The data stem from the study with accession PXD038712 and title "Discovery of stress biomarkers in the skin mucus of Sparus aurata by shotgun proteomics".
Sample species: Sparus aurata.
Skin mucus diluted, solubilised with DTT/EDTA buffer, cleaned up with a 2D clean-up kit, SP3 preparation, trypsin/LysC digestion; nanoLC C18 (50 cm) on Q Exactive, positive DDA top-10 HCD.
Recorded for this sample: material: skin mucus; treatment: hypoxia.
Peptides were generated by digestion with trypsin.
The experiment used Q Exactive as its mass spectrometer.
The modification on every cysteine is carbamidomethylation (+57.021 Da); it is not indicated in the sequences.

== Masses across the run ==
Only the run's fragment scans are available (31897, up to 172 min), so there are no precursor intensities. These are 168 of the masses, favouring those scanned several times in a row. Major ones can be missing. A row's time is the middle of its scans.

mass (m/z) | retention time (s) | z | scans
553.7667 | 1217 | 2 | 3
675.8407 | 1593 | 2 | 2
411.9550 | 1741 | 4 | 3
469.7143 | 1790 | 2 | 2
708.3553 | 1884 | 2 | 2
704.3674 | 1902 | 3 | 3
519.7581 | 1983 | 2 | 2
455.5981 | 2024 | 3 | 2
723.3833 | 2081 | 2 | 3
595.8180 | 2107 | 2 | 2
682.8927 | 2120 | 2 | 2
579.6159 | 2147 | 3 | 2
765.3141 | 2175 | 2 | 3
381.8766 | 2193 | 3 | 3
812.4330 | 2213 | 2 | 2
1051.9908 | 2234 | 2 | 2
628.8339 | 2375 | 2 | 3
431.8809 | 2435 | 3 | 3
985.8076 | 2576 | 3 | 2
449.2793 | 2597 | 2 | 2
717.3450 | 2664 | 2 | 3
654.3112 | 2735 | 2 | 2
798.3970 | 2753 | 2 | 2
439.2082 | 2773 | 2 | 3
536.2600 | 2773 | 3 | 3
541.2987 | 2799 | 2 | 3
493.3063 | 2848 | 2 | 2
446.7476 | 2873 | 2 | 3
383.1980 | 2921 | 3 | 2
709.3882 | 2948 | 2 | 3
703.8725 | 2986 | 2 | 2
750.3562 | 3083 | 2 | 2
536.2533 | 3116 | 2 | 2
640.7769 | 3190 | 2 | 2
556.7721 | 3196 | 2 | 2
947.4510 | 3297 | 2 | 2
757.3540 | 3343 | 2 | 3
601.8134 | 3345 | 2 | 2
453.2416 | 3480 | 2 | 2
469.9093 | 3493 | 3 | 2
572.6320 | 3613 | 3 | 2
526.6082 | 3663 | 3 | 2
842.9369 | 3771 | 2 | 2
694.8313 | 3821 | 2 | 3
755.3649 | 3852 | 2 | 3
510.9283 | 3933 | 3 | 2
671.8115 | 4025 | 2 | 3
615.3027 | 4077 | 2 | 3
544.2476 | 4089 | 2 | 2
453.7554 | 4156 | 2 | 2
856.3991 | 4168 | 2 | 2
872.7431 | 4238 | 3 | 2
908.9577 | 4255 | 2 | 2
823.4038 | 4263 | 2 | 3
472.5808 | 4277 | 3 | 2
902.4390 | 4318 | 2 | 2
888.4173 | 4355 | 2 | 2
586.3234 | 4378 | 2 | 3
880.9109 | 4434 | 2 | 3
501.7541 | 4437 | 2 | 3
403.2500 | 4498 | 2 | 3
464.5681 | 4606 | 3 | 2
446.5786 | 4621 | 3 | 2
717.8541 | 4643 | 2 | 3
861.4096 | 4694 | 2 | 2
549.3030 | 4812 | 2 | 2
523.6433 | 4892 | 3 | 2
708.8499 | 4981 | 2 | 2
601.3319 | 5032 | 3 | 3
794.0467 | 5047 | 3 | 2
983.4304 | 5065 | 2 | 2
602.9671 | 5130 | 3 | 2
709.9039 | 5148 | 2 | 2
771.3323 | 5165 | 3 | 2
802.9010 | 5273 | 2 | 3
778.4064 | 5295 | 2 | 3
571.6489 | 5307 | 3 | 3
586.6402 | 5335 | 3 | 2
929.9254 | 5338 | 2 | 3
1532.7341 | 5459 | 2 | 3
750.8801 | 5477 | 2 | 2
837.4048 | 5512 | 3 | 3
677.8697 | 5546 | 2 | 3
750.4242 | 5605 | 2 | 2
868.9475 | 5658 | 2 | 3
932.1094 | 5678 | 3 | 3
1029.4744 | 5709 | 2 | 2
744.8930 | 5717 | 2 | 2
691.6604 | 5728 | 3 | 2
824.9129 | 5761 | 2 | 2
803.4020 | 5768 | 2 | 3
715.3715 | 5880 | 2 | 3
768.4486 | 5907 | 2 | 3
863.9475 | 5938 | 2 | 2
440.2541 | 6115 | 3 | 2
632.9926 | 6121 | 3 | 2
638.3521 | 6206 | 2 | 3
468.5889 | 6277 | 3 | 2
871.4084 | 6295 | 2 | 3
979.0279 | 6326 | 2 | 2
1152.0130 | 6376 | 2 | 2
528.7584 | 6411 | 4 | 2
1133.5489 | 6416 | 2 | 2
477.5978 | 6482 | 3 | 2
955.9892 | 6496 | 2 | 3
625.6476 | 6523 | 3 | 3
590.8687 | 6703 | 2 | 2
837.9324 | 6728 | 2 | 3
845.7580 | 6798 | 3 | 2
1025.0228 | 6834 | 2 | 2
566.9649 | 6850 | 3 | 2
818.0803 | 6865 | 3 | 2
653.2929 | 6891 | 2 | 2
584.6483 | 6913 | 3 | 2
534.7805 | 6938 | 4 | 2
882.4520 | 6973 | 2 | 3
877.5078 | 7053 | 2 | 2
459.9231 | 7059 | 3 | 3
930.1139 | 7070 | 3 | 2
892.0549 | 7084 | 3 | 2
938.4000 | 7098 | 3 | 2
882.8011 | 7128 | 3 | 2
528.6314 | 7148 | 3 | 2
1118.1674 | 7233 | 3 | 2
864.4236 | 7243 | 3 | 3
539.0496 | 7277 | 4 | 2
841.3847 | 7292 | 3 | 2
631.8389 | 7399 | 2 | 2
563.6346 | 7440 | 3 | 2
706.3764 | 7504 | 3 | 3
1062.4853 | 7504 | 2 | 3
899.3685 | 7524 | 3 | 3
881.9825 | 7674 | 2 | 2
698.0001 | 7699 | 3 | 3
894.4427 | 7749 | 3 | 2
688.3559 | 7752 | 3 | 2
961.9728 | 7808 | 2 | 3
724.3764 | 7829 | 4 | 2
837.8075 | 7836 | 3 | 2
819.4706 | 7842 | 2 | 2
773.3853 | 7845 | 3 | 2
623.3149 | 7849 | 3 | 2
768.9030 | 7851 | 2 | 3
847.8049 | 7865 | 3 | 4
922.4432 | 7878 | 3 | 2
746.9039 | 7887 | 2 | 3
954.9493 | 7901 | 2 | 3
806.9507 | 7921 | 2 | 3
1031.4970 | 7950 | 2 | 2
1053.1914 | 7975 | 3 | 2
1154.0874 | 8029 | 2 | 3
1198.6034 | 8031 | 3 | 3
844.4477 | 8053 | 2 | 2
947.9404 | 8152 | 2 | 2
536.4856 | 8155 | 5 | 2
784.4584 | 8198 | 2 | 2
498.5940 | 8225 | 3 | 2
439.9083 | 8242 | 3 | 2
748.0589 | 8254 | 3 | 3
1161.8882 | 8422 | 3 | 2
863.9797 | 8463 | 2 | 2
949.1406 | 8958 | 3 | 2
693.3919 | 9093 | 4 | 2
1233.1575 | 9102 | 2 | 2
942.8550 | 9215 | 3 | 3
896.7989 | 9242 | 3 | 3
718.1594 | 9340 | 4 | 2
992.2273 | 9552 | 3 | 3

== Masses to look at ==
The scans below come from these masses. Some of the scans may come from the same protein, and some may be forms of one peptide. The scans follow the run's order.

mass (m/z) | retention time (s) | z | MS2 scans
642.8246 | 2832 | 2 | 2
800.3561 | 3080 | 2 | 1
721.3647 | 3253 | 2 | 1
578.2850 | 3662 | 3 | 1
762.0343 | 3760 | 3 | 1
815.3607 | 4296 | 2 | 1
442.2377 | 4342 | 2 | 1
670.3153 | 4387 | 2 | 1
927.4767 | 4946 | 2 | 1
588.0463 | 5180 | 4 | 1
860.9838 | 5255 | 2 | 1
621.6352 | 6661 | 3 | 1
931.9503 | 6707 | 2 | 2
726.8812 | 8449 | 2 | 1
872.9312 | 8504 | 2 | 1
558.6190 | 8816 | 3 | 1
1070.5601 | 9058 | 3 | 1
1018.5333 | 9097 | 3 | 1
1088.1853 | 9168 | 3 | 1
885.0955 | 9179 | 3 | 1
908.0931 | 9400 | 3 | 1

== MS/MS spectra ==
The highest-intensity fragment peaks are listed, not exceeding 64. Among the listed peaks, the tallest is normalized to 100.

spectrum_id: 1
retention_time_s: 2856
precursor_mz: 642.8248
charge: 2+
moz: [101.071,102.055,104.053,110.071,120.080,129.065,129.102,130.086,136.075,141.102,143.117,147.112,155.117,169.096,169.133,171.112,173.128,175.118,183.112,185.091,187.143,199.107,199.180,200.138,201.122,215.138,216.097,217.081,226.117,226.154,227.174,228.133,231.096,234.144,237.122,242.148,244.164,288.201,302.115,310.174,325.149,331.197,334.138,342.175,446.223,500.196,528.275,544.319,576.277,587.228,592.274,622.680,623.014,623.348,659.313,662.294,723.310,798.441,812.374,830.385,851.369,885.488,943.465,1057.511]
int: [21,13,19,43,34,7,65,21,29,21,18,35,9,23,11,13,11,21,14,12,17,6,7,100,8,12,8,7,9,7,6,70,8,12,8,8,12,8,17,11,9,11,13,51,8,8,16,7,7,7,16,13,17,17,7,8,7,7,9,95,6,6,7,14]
Annotated peaks:
- 129.102: y1-H2O
- 130.086: y1-NH3
- 141.102: internal PA-CO
- 147.112: y1
- 169.096: internal PA
- 185.091: internal SP
- 200.138: a2
- 217.081: internal TD
- 226.154: y2-H2O
- 228.133: b2
- 244.164: y2
- 325.149: b3-NH3
- 331.197: y3
- 342.175: b3
- 446.223: y4
- 500.196: internal PATDD
- 587.228: internal PATDDS
- 623.348: b6
- 662.294: y6
- 812.374: y8-H2O
- 830.385: y8
- 943.465: y9
- 1057.511: y10
ID: NINIPATDDSPK - 99%
Protein: Alanine--tRNA ligase (AARS, A0A671VHR4)

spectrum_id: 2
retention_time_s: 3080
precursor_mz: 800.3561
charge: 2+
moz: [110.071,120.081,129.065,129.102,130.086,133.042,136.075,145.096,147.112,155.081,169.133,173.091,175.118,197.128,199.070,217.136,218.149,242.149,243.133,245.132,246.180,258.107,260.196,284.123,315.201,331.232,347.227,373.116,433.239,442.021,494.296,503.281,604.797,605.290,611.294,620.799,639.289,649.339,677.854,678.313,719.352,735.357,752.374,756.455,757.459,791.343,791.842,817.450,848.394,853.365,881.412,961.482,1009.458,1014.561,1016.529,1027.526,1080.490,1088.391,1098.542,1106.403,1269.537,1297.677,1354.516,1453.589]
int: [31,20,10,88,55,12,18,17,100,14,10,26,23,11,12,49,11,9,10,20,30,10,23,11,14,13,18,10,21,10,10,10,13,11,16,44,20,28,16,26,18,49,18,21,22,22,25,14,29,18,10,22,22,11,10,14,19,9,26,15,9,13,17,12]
Annotated peaks:
- 120.081: immonium F
- 129.102: y1-H2O
- 130.086: y1-NH3
- 147.112: y1
- 246.180: y2
- 347.227: y3
- 494.296: y4
- 620.799: y11++
- 678.313: y12++
- 791.343: prec-H2O++
- 791.842: prec-NH3++
- 1088.391: b10-H2O
- 1106.403: b10
- 1354.516: b12
- 1453.589: b13
ID: EDDGTGDRMEFTVK - 90%
Protein: Alanine--tRNA ligase (AARS, A0A671VHR4)

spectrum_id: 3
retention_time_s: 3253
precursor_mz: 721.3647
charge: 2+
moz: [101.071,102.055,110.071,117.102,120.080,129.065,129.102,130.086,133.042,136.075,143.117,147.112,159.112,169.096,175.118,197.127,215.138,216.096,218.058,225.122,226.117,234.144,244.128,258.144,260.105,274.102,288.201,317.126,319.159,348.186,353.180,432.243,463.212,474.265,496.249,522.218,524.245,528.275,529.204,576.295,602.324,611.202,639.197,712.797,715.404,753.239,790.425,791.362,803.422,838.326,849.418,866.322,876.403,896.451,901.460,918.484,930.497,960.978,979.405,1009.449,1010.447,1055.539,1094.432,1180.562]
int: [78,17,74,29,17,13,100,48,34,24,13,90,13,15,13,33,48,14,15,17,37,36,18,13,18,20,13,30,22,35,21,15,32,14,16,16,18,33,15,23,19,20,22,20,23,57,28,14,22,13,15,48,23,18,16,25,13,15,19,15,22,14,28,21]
Annotated peaks:
- 101.071: immonium Q
- 110.071: immonium H
- 129.102: y1-H2O
- 130.086: y1-NH3
- 147.112: y1
- 244.128: y2-H2O
- 274.102: b3
- 319.159: y3
- 432.243: y4
- 496.249: a5
- 524.245: b5
- 528.275: y10++
- 790.425: y8
- 901.460: y9-NH3
- 918.484: y9
- 1055.539: y10
ID: ADSLHQSLSALGDK - 99%
Protein: Alanine--tRNA ligase (AARS, A0A671VHR4)

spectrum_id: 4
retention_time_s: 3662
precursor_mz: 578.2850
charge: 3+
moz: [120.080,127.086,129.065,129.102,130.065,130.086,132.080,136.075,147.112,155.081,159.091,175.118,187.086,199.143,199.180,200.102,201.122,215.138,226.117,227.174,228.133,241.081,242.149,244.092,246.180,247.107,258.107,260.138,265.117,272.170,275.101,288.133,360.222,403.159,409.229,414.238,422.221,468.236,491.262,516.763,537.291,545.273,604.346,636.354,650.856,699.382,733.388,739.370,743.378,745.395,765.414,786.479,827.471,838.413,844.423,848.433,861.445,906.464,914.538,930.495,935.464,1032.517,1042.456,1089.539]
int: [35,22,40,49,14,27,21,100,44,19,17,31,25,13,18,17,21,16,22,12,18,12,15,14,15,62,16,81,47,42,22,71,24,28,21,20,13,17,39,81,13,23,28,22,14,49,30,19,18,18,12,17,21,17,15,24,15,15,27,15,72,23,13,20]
Annotated peaks:
- 159.091: immonium W
- 175.118: y1
- 260.138: a2
- 272.170: y2
- 288.133: b2
- 409.229: y3
- 468.236: y8++
- 516.763: y9++
- 537.291: y4
- 545.273: y10++
- 636.354: y5
- 838.413: y7
- 935.464: y8
- 1032.517: y9
- 1089.539: y10
ID: TWLNEGPPSDVQHPR - 99%
Protein: Protein phosphatase 1 regulatory subunit (ppp1r12c, A0A671TMA3)

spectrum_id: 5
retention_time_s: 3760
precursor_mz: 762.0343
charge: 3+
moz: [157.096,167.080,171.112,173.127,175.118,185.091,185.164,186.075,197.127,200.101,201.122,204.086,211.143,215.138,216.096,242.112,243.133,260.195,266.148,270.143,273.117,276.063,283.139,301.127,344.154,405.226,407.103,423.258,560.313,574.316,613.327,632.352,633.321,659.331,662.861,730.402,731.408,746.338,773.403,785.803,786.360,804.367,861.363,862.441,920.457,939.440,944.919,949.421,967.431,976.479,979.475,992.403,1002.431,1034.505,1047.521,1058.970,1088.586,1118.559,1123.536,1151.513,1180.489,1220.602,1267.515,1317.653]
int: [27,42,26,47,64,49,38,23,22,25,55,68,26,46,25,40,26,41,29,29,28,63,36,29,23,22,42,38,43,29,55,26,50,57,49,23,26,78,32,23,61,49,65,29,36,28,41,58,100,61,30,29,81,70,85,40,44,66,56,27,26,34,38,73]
Annotated peaks:
- 211.143: b2-NH3
- 260.195: y2
- 423.258: y3
- 560.313: y4
- 659.331: y11++
- 786.360: b8-H2O
- 804.367: b8
- 920.457: y7
- 939.440: a9
- 949.421: b9-H2O
- 967.431: b9
- 1034.505: y8
- 1151.513: b11
- 1220.602: y10
- 1317.653: y11
ID: KVDATDSSYPSVNTCVHYLK - 90%
Protein: E3 ubiquitin-protein ligase (HECTD1, A0A671UDV7)

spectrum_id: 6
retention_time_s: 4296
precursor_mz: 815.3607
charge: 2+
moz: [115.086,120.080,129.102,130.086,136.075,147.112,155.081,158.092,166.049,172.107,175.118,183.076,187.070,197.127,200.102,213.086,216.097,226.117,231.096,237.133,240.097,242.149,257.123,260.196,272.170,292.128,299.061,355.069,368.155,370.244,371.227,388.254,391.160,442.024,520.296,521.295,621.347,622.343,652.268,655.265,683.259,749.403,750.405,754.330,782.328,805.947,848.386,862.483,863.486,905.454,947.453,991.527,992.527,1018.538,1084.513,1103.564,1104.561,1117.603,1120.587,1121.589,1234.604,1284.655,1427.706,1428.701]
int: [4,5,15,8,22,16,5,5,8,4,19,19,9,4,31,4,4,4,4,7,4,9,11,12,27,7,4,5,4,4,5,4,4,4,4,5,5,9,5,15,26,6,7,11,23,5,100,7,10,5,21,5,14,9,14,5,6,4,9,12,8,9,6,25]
Annotated peaks:
- 158.092: y1-NH3
- 175.118: y1
- 187.070: b2
- 368.155: internal TEH
- 652.268: y4
- 655.265: a6
- 683.259: b6
- 754.330: a7
- 782.328: b7
- 848.386: y6
- 947.453: y7
- 1084.513: y8
ID: GEETEHVPVWCMR - 99%
Protein: Uroporphyrinogen decarboxylase (UROD, A0A671WWX7)

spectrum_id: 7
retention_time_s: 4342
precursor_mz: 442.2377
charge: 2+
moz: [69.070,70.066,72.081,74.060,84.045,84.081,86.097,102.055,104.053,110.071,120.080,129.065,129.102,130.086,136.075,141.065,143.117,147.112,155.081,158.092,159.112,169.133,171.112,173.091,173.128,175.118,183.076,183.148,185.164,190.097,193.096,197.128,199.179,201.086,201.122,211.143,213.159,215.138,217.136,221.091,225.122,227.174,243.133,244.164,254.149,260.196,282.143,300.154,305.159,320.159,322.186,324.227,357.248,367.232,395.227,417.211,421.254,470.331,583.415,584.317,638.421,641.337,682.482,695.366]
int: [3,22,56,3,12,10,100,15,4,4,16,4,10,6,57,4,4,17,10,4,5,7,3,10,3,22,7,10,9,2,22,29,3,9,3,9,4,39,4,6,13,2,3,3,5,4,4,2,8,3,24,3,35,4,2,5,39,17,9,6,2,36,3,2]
Annotated peaks:
- 72.081: immonium V
- 84.045: immonium E-H2O
- 86.097: immonium L/I
- 102.055: a1
- 120.080: immonium F
- 136.075: immonium Y
- 143.117: internal LG-CO
- 158.092: y1-NH3
- 171.112: internal LG
- 175.118: y1
- 193.096: internal GY-CO
- 215.138: a2
- 221.091: internal GY
- 225.122: b2-H2O
- 243.133: b2
- 282.143: b3-H2O
- 300.154: b3
- 305.159: y2-NH3
- 320.159: internal GYV
- 322.186: y2
- 421.254: y3
- 584.317: y4
- 641.337: y5
ID: ELGYVFR - 99%
Protein: Uroporphyrinogen decarboxylase (UROD, A0A671WWX7)
Likely co-fragmented peptide: EAVILPIK [z=2] - y1 147.112, b2 201.086, y2 260.196, y3 357.248, y4 470.331, y5 583.415, y6 682.482

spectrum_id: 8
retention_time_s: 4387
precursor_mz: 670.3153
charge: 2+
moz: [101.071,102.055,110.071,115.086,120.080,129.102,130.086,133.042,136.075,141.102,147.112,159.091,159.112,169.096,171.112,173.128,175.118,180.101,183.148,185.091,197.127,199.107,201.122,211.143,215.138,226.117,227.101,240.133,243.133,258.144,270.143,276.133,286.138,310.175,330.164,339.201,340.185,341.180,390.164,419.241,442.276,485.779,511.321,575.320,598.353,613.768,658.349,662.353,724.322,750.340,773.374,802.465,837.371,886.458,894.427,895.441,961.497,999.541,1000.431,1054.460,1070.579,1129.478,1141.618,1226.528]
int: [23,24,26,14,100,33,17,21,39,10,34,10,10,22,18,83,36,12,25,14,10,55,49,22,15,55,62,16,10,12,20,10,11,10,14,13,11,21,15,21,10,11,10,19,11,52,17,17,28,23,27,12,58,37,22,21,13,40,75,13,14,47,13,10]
Annotated peaks:
- 102.055: immonium E
- 136.075: immonium Y
- 175.118: y1
- 183.148: a2
- 211.143: b2
- 340.185: b3
- 390.164: internal PEY
- 419.241: y3
- 613.768: y10++
- 750.340: y6
- 837.371: y7
- 1000.431: y8
- 1129.478: y9
- 1226.528: y10
ID: LPEYSSEDIMR - 99%
Protein: E3 ubiquitin-protein ligase (HECTD1, A0A671UDV7)

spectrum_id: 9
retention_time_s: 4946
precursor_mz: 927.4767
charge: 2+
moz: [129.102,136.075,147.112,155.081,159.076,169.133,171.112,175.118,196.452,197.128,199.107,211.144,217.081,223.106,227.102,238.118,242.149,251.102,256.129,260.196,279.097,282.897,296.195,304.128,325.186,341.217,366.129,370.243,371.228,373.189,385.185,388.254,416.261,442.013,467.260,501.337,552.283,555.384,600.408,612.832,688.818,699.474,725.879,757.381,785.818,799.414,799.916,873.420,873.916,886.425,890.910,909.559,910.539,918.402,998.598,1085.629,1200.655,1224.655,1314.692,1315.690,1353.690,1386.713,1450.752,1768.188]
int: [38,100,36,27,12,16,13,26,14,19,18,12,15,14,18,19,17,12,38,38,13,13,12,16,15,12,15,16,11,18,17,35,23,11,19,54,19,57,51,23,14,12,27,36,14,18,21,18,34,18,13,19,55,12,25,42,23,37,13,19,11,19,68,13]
Annotated peaks:
- 155.081: b2
- 175.118: y1
- 238.118: b3-H2O
- 256.129: b3
- 371.228: internal LKE
- 385.185: b4-H2O
- 416.261: y3
- 612.832: y10++
- 725.879: y12++
- 757.381: y6
- 799.414: y13++
- 799.916: y13++ iso1
- 886.425: y7
- 1224.655: y10
- 1353.690: y11
- 1450.752: y12
ID: GPTFPEPLKEPEDLQR via the M+1 peak - 99%
Protein: Uroporphyrinogen decarboxylase (UROD, A0A671WWX7)

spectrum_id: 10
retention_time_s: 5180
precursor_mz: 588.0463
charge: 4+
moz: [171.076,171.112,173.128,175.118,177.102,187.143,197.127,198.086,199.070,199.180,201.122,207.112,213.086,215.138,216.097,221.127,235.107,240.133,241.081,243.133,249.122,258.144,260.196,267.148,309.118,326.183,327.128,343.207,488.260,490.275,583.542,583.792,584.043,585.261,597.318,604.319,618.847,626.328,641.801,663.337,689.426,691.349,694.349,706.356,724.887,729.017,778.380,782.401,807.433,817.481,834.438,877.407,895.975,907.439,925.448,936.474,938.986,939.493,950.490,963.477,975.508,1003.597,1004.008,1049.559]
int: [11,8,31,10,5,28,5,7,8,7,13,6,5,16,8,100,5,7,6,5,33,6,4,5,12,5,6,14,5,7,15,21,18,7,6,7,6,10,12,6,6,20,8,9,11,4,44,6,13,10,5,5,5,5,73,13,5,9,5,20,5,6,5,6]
Annotated peaks:
- 198.086: b2-H2O
- 199.070: b2-NH3
- 216.097: b2
- 258.144: y2-H2O
- 327.128: b3-NH3
- 583.542: prec-H2O++++
- 583.792: prec-NH3++++
- 584.043: prec-NH3++++ iso1
- 585.261: b11-H2O++
- 597.318: y15+++
- 626.328: y16+++
- 641.801: b12-H2O++
- 694.349: y5
- 807.433: y6
- 877.407: b16-NH3++
- 936.474: y7
- 938.986: y16++
- 939.493: y16++ iso1
- 1049.559: y8
ID: QSQESSTDRPALLELDRFEK - 90%
Protein: Protein phosphatase 1 regulatory subunit (ppp1r12c, A0A671TMA3)

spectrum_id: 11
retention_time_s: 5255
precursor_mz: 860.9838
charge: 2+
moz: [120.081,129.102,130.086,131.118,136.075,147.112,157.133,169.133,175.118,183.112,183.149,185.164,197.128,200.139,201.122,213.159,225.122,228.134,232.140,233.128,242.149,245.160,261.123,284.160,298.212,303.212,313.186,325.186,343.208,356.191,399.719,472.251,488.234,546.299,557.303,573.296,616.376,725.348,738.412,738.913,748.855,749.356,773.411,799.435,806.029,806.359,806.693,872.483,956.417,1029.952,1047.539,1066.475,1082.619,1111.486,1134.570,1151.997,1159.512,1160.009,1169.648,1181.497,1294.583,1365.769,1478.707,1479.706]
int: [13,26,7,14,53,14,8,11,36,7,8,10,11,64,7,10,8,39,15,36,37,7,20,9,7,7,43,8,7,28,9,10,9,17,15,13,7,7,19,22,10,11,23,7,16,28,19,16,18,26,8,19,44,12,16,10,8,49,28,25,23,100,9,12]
Annotated peaks:
- 175.118: y1
- 200.139: a2
- 228.134: b2
- 284.160: internal PVS
- 325.186: internal QPV
- 356.191: b3
- 472.251: y4
- 573.296: y5
- 738.412: y14-H2O++
- 738.913: y14-NH3++
- 773.411: y7
- 872.483: y8
- 1082.619: y10
- 1169.648: y11
- 1365.769: y13
ID: NIQPVSPIVTVTPAER - 99%
Protein: Protein phosphatase 1 regulatory subunit (ppp1r12c, A0A671TMA3)
Likely co-fragmented peptide: LQALLDFEEDGGEKR [z=2] - b2 242.149, y2 303.212, b3 313.186, y5 546.299, y9 1066.475, y10 1181.497, y11 1294.583, y13 1478.707

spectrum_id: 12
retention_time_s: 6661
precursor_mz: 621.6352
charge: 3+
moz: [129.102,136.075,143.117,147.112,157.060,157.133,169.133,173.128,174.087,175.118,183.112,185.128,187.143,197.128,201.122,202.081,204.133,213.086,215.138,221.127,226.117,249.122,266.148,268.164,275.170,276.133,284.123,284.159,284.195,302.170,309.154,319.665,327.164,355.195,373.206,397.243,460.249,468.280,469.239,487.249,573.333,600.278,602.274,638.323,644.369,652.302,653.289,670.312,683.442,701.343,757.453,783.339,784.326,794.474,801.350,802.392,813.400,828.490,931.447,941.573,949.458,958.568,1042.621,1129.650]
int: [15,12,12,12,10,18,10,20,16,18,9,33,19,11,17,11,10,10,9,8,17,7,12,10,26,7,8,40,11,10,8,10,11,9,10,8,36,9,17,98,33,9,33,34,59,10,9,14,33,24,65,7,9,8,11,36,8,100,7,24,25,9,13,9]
Annotated peaks:
- 129.102: y1-H2O
- 147.112: y1
- 174.087: a2
- 202.081: b2
- 204.133: y2
- 275.170: y3
- 284.123: internal PDA
- 309.154: internal PQT-H2O
- 327.164: internal PQT
- 469.239: y5-H2O
- 487.249: y5
- 600.278: internal PQTAAM
- 602.274: y6
- 652.302: b7-H2O
- 653.289: b7-NH3
- 670.312: b7
- 701.343: y7
- 783.339: b8-H2O
- 784.326: b8-NH3
- 801.350: b8
- 802.392: y8
- 931.447: y9-H2O
- 949.458: y9
ID: NSPQTAAMLFTVDPDAGK - 99%
Protein: Alanine--tRNA ligase (AARS, A0A671VHR4)

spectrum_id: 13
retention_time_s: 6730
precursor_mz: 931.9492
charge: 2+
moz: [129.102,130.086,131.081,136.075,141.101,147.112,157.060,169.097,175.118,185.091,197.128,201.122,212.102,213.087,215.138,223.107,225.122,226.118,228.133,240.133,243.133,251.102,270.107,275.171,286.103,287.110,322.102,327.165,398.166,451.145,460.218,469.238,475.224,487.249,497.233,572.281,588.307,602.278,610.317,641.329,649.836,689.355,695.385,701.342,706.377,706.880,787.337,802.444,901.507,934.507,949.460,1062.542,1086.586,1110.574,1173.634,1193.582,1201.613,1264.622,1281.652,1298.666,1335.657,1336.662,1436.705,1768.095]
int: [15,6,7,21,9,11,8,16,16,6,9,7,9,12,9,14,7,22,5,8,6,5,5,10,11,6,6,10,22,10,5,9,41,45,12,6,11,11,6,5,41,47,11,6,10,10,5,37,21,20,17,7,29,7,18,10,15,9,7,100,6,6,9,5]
The same neutral mass as scan 12, in a different charge state. Recurring here: scan 12's y1, y3, y5, y6, y7 and y9.
Annotated peaks:
- 129.102: y1-H2O
- 130.086: y1-NH3
- 147.112: y1
- 275.171: y3
- 469.238: y5-H2O
- 487.249: y5
- 602.278: y6
- 701.342: y7
- 949.460: y9
- 1062.542: y10
- 1193.582: y11
- 1264.622: y12
- 1335.657: y13
- 1336.662: y13 iso1
- 1436.705: y14
ID: NSPQTAAMLFTVDPDAGK - 99%
Protein: Alanine--tRNA ligase (AARS, A0A671VHR4)

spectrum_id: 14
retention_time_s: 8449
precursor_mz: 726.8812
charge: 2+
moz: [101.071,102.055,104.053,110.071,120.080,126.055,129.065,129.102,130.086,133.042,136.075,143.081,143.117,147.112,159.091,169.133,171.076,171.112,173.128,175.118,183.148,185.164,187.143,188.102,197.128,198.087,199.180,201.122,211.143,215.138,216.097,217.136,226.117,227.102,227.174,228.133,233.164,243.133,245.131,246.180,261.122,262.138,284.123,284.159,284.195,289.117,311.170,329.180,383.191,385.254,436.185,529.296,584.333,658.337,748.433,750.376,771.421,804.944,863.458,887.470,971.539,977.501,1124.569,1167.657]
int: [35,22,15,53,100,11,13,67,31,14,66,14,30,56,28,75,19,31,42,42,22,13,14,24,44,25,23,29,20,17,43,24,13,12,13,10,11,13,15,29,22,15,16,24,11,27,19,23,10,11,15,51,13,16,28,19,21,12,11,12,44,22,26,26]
Annotated peaks:
- 120.080: immonium F
- 129.102: y1-H2O
- 130.086: y1-NH3
- 147.112: y1
- 188.102: a2
- 198.087: b2-H2O
- 216.097: b2
- 262.138: y2
- 311.170: b3-H2O
- 329.180: b3
- 750.376: y6
- 863.458: y7
- 977.501: y8
- 1124.569: y9
ID: NTLFNLNNFLDK - 99%
Protein: Phosphatidylinositol-binding clathrin assembly protein (si:ch211-200p22.4, A0A671VWH4)

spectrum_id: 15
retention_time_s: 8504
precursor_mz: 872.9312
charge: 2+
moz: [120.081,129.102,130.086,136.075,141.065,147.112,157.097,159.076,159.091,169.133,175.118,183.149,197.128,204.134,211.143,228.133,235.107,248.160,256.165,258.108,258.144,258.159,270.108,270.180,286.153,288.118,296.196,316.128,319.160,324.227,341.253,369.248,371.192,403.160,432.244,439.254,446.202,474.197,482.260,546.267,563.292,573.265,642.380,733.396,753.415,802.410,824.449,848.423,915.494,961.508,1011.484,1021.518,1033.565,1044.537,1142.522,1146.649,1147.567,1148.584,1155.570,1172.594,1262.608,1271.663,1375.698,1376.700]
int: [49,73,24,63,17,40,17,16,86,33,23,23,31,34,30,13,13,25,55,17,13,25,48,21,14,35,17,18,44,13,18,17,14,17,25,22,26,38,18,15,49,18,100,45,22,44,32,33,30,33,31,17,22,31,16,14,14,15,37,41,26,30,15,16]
Annotated peaks:
- 129.102: y1-H2O
- 130.086: y1-NH3
- 141.065: b2-H2O
- 147.112: y1
- 159.076: b2
- 159.091: immonium W
- 204.134: y2
- 270.108: b3-H2O
- 288.118: b3
- 319.160: y3
- 324.227: internal PLL
- 371.192: internal QEL
- 403.160: internal SEW
- 432.244: y4
- 439.254: internal PLLD
- 446.202: a4
- 474.197: b4
- 573.265: b5
- 642.380: y6
- 802.410: y7
- 915.494: y8
- 1044.537: y9
- 1155.570: y10-NH3
- 1172.594: y10
- 1271.663: y11
ID: ASEWVQELCPLLDGK - 99%
Protein: Alanine--tRNA ligase (AARS, A0A671VHR4)

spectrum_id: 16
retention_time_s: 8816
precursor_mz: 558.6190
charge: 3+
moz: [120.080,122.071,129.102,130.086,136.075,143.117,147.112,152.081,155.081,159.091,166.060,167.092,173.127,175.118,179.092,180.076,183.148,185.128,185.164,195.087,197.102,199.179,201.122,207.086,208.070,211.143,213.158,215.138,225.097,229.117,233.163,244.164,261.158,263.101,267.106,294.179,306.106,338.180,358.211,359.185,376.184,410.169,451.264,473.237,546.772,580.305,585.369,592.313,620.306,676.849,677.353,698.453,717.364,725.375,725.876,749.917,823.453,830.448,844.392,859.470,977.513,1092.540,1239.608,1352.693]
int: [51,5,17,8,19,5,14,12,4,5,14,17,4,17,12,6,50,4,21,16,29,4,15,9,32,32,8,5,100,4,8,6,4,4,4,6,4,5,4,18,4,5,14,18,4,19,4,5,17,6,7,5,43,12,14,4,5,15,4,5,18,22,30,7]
Annotated peaks:
- 120.080: immonium F
- 136.075: immonium Y
- 175.118: y1
- 183.148: internal PL-CO
- 197.102: a2
- 207.086: b2-H2O
- 211.143: internal PL
- 225.097: b2
- 233.163: internal LF-CO
- 261.158: internal LF
- 263.101: internal FD
- 267.106: internal HE
- 338.180: y2
- 358.211: internal PLF
- 359.185: y5++
- 376.184: internal LFD
- 410.169: internal FDF
- 451.264: y3
- 473.237: internal PLFD
- 546.772: y8++
- 580.305: y4
- 620.306: y9++
- 676.849: y10++
- 677.353: y10++ iso1
- 717.364: y5
- 725.375: y11++
- 725.876: y11++ iso1
- 830.448: y6
- 844.392: b7
- 977.513: y7
- 1092.540: y8
- 1239.608: y9
- 1352.693: y10
ID: SHPLFDFIHELYR - 99%
Protein: 5'-3' exoribonuclease (XRN2, A0A671WZZ8)

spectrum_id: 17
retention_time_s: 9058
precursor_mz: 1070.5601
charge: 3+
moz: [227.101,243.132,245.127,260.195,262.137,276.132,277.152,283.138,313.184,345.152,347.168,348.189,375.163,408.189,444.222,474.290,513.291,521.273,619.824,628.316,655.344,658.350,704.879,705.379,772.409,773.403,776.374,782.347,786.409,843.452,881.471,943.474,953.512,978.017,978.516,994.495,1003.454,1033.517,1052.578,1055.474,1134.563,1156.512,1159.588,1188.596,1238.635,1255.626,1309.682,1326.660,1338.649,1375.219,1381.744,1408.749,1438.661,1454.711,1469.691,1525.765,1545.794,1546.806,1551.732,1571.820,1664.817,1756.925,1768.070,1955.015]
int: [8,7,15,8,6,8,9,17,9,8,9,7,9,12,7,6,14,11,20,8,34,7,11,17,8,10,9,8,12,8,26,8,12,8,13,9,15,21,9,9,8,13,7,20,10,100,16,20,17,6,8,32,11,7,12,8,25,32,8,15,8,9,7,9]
Annotated peaks:
- 245.127: internal PF
- 262.137: y2
- 277.152: internal YL
- 283.138: internal APGG
- 313.184: internal LAQ
- 348.189: internal YLA
- 375.163: internal PGGY
- 408.189: internal YPF
- 474.290: y4
- 513.291: b4
- 521.273: internal PFYL
- 619.824: b11++
- 628.316: y11++
- 655.344: b12++
- 704.879: b13++
- 705.379: b13++ iso1
- 786.409: b14++
- 881.471: y7
- 953.512: b8
- 978.017: b18++
- 978.516: b18++ iso1
- 1052.578: b9
- 1238.635: b11
- 1255.626: y11
- 1309.682: b12
- 1326.660: y12
- 1408.749: b13
- 1454.711: y13
- 1525.765: y14
- 1571.820: b14
- 1955.015: b18
ID: RLGWPLTEVGEAVYLAQAPGGYPFYLVDK - 99%
Protein: Glyoxalase domain-containing protein 4 (GLOD4, A0A671TI13)

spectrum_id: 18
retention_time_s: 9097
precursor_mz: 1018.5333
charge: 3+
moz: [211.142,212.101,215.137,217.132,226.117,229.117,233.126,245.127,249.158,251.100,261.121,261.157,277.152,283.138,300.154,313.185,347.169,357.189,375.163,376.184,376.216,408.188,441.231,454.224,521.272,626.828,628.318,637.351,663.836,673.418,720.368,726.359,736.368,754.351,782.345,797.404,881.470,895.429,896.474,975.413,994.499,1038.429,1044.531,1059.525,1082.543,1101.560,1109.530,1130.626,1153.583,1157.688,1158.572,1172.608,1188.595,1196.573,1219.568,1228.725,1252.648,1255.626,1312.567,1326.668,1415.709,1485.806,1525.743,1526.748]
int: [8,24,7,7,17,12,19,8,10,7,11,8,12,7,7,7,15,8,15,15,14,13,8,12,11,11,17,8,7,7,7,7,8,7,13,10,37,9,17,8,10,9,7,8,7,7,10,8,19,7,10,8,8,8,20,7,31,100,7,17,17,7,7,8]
Relative to scan 17, the neutral mass is about 156.08 Da lighter. Shared peaks include that scan's y7, y11, y11++, y12 and y14. Shifted by that mass: that scan's b11 to 1082.543 (b10 here), b12 to 1153.583 (b11 here), b13 to 1252.648 (b12 here), b14 to 1415.709 (b13 here).
Annotated peaks:
- 211.142: internal PL
- 212.101: internal PGG
- 215.137: internal LT
- 217.132: internal PF-CO
- 226.117: internal APG
- 229.117: internal EV
- 233.126: internal YP-CO
- 245.127: internal PF
- 249.158: internal YL-CO
- 261.121: internal YP
- 277.152: internal YL
- 283.138: internal APGG
- 300.154: internal EAV
- 313.185: internal LAQ
- 357.189: b3
- 375.163: internal PGGY
- 408.188: internal YPF
- 441.231: internal PLTE
- 521.272: internal PFYL
- 628.318: y11++
- 637.351: y5
- 663.836: y12++
- 881.470: y7
- 896.474: b8
- 1044.531: y8
- 1082.543: b10
- 1101.560: y9
- 1153.583: b11
- 1158.572: y10
- 1252.648: b12
- 1255.626: y11
- 1326.668: y12
- 1415.709: b13
- 1525.743: y14
- 1526.748: y14 iso1
ID: LGWPLTEVGEAVYLAQAPGGYPFYLVDK - 90%
Protein: Glyoxalase domain-containing protein 4 (GLOD4, A0A671TI13)

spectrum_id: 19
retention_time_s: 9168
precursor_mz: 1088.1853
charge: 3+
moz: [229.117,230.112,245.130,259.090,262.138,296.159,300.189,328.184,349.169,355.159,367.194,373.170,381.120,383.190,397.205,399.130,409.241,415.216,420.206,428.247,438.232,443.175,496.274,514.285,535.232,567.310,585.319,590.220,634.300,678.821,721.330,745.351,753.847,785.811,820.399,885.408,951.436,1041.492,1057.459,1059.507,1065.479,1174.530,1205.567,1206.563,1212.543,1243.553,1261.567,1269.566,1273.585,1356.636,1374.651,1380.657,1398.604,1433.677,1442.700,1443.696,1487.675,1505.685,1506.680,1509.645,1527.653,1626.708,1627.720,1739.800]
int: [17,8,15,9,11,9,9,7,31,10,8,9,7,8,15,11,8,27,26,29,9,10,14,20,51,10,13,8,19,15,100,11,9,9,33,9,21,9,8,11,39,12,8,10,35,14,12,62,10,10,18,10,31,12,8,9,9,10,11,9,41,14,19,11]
Annotated peaks: -
ID: no confident match

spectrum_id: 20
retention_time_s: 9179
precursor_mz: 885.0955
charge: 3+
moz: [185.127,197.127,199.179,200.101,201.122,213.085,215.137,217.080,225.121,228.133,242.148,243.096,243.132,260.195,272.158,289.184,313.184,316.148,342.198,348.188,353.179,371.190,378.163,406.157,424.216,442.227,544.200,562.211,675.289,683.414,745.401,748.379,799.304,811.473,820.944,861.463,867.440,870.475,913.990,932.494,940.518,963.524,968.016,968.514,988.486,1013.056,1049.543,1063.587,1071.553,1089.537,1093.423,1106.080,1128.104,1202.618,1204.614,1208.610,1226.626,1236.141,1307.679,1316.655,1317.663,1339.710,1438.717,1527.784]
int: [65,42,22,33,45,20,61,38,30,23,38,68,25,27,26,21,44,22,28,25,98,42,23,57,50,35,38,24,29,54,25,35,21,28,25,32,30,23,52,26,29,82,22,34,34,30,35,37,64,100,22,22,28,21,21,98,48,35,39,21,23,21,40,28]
Annotated peaks:
- 243.096: b2
- 260.195: y2
- 316.148: internal LSD
- 353.179: internal LEQ-H2O
- 371.190: internal LEQ
- 378.163: a3
- 406.157: b3
- 562.211: b5-H2O
- 675.289: b6-H2O
- 745.401: y6
- 988.486: y8
- 1089.537: y9
- 1202.618: y10
- 1316.655: y11
- 1317.663: y11 iso1
ID: (ac)-AEYSSLLSDLSENITNEDLEQLK - 90%
Protein: Astrocytic phosphoprotein PEA-15 (PEA15, A0A671XDX9)

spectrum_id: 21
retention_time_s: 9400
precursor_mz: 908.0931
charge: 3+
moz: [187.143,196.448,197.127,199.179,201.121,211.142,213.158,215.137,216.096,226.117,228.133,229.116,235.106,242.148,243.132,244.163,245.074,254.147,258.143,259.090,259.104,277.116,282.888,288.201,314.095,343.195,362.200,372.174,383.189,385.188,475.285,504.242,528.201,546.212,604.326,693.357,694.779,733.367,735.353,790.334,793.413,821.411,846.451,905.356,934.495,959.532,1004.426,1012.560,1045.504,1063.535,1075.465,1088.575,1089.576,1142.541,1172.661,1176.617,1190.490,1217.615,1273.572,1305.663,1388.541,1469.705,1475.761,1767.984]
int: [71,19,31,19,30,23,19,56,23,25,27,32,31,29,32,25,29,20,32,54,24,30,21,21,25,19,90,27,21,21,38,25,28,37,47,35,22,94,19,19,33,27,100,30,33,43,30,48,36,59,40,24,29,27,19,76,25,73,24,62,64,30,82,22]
Annotated peaks:
- 258.143: y2-NH3
- 362.200: y3
- 372.174: internal EEL
- 475.285: y4
- 528.201: b6-H2O
- 546.212: b6
- 604.326: y5
- 693.357: y12-H2O++
- 733.367: y6
- 790.334: b8
- 846.451: y7
- 905.356: b9
- 959.532: y8
- 1004.426: b10
- 1075.465: b11
- 1088.575: y9
- 1089.576: y9 iso1
- 1190.490: b12
- 1217.615: y10
- 1388.541: b14-H2O
ID: SN(deam)GGQTPFDVADESVEELLEELSQK - 95%
Protein: Protein phosphatase 1 regulatory subunit (ppp1r12c, A0A671TMA3)

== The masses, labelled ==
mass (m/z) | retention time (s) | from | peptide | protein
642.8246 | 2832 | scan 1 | NINIPATDDSPK | AARS
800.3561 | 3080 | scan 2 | EDDGTGDRMEFTVK | AARS
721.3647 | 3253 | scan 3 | ADSLHQSLSALGDK | AARS
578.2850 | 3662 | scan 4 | TWLNEGPPSDVQHPR | ppp1r12c
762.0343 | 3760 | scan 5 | KVDATDSSYPSVNTCVHYLK | HECTD1
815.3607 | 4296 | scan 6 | GEETEHVPVWCMR | UROD
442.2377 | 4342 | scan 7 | ELGYVFR | UROD
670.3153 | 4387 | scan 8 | LPEYSSEDIMR | HECTD1
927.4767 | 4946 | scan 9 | GPTFPEPLKEPEDLQR via the M+1 peak | UROD
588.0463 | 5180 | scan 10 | QSQESSTDRPALLELDRFEK | ppp1r12c
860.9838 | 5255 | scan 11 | NIQPVSPIVTVTPAER | ppp1r12c
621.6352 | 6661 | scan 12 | NSPQTAAMLFTVDPDAGK | AARS
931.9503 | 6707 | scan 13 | NSPQTAAMLFTVDPDAGK | AARS
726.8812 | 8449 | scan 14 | NTLFNLNNFLDK | si:ch211-200p22.4
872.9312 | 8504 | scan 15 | ASEWVQELCPLLDGK | AARS
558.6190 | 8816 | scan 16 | SHPLFDFIHELYR | XRN2
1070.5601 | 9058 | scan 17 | RLGWPLTEVGEAVYLAQAPGGYPFYLVDK | GLOD4
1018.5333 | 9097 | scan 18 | LGWPLTEVGEAVYLAQAPGGYPFYLVDK | GLOD4
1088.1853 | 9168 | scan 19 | unlabelled | -
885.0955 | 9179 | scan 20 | (ac)-AEYSSLLSDLSENITNEDLEQLK | PEA15
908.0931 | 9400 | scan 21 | SN(deam)GGQTPFDVADESVEELLEELSQK | ppp1r12c

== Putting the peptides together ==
- Scans 1, 2, 3, 12, 13 and 15: 5 peptides of Alanine--tRNA ligase (AARS, A0A671VHR4). These scans cover residues 483-494, 559-572, 775-788, 889-906 and 924-938 of its 974 residues.
- Scans 4, 10, 11 and 21: 4 peptides of Protein phosphatase 1 regulatory subunit (ppp1r12c, A0A671TMA3). These scans cover residues 232-246, 311-335, 520-535 and 640-659 of its 702 residues.
- Scans 5 and 8: 2 peptides of E3 ubiquitin-protein ligase (HECTD1, A0A671UDV7). These scans cover residues 2533-2563 of its 2578 residues.
- Scans 6, 7 and 9: 3 peptides of Uroporphyrinogen decarboxylase (UROD, A0A671WWX7). These scans cover residues 40-52, 120-135 and 145-151 of its 382 residues.
- Scans 17 and 18: 2 peptides of Glyoxalase domain-containing protein 4 (GLOD4, A0A671TI13). These scans cover residues 140-168 of its 336 residues.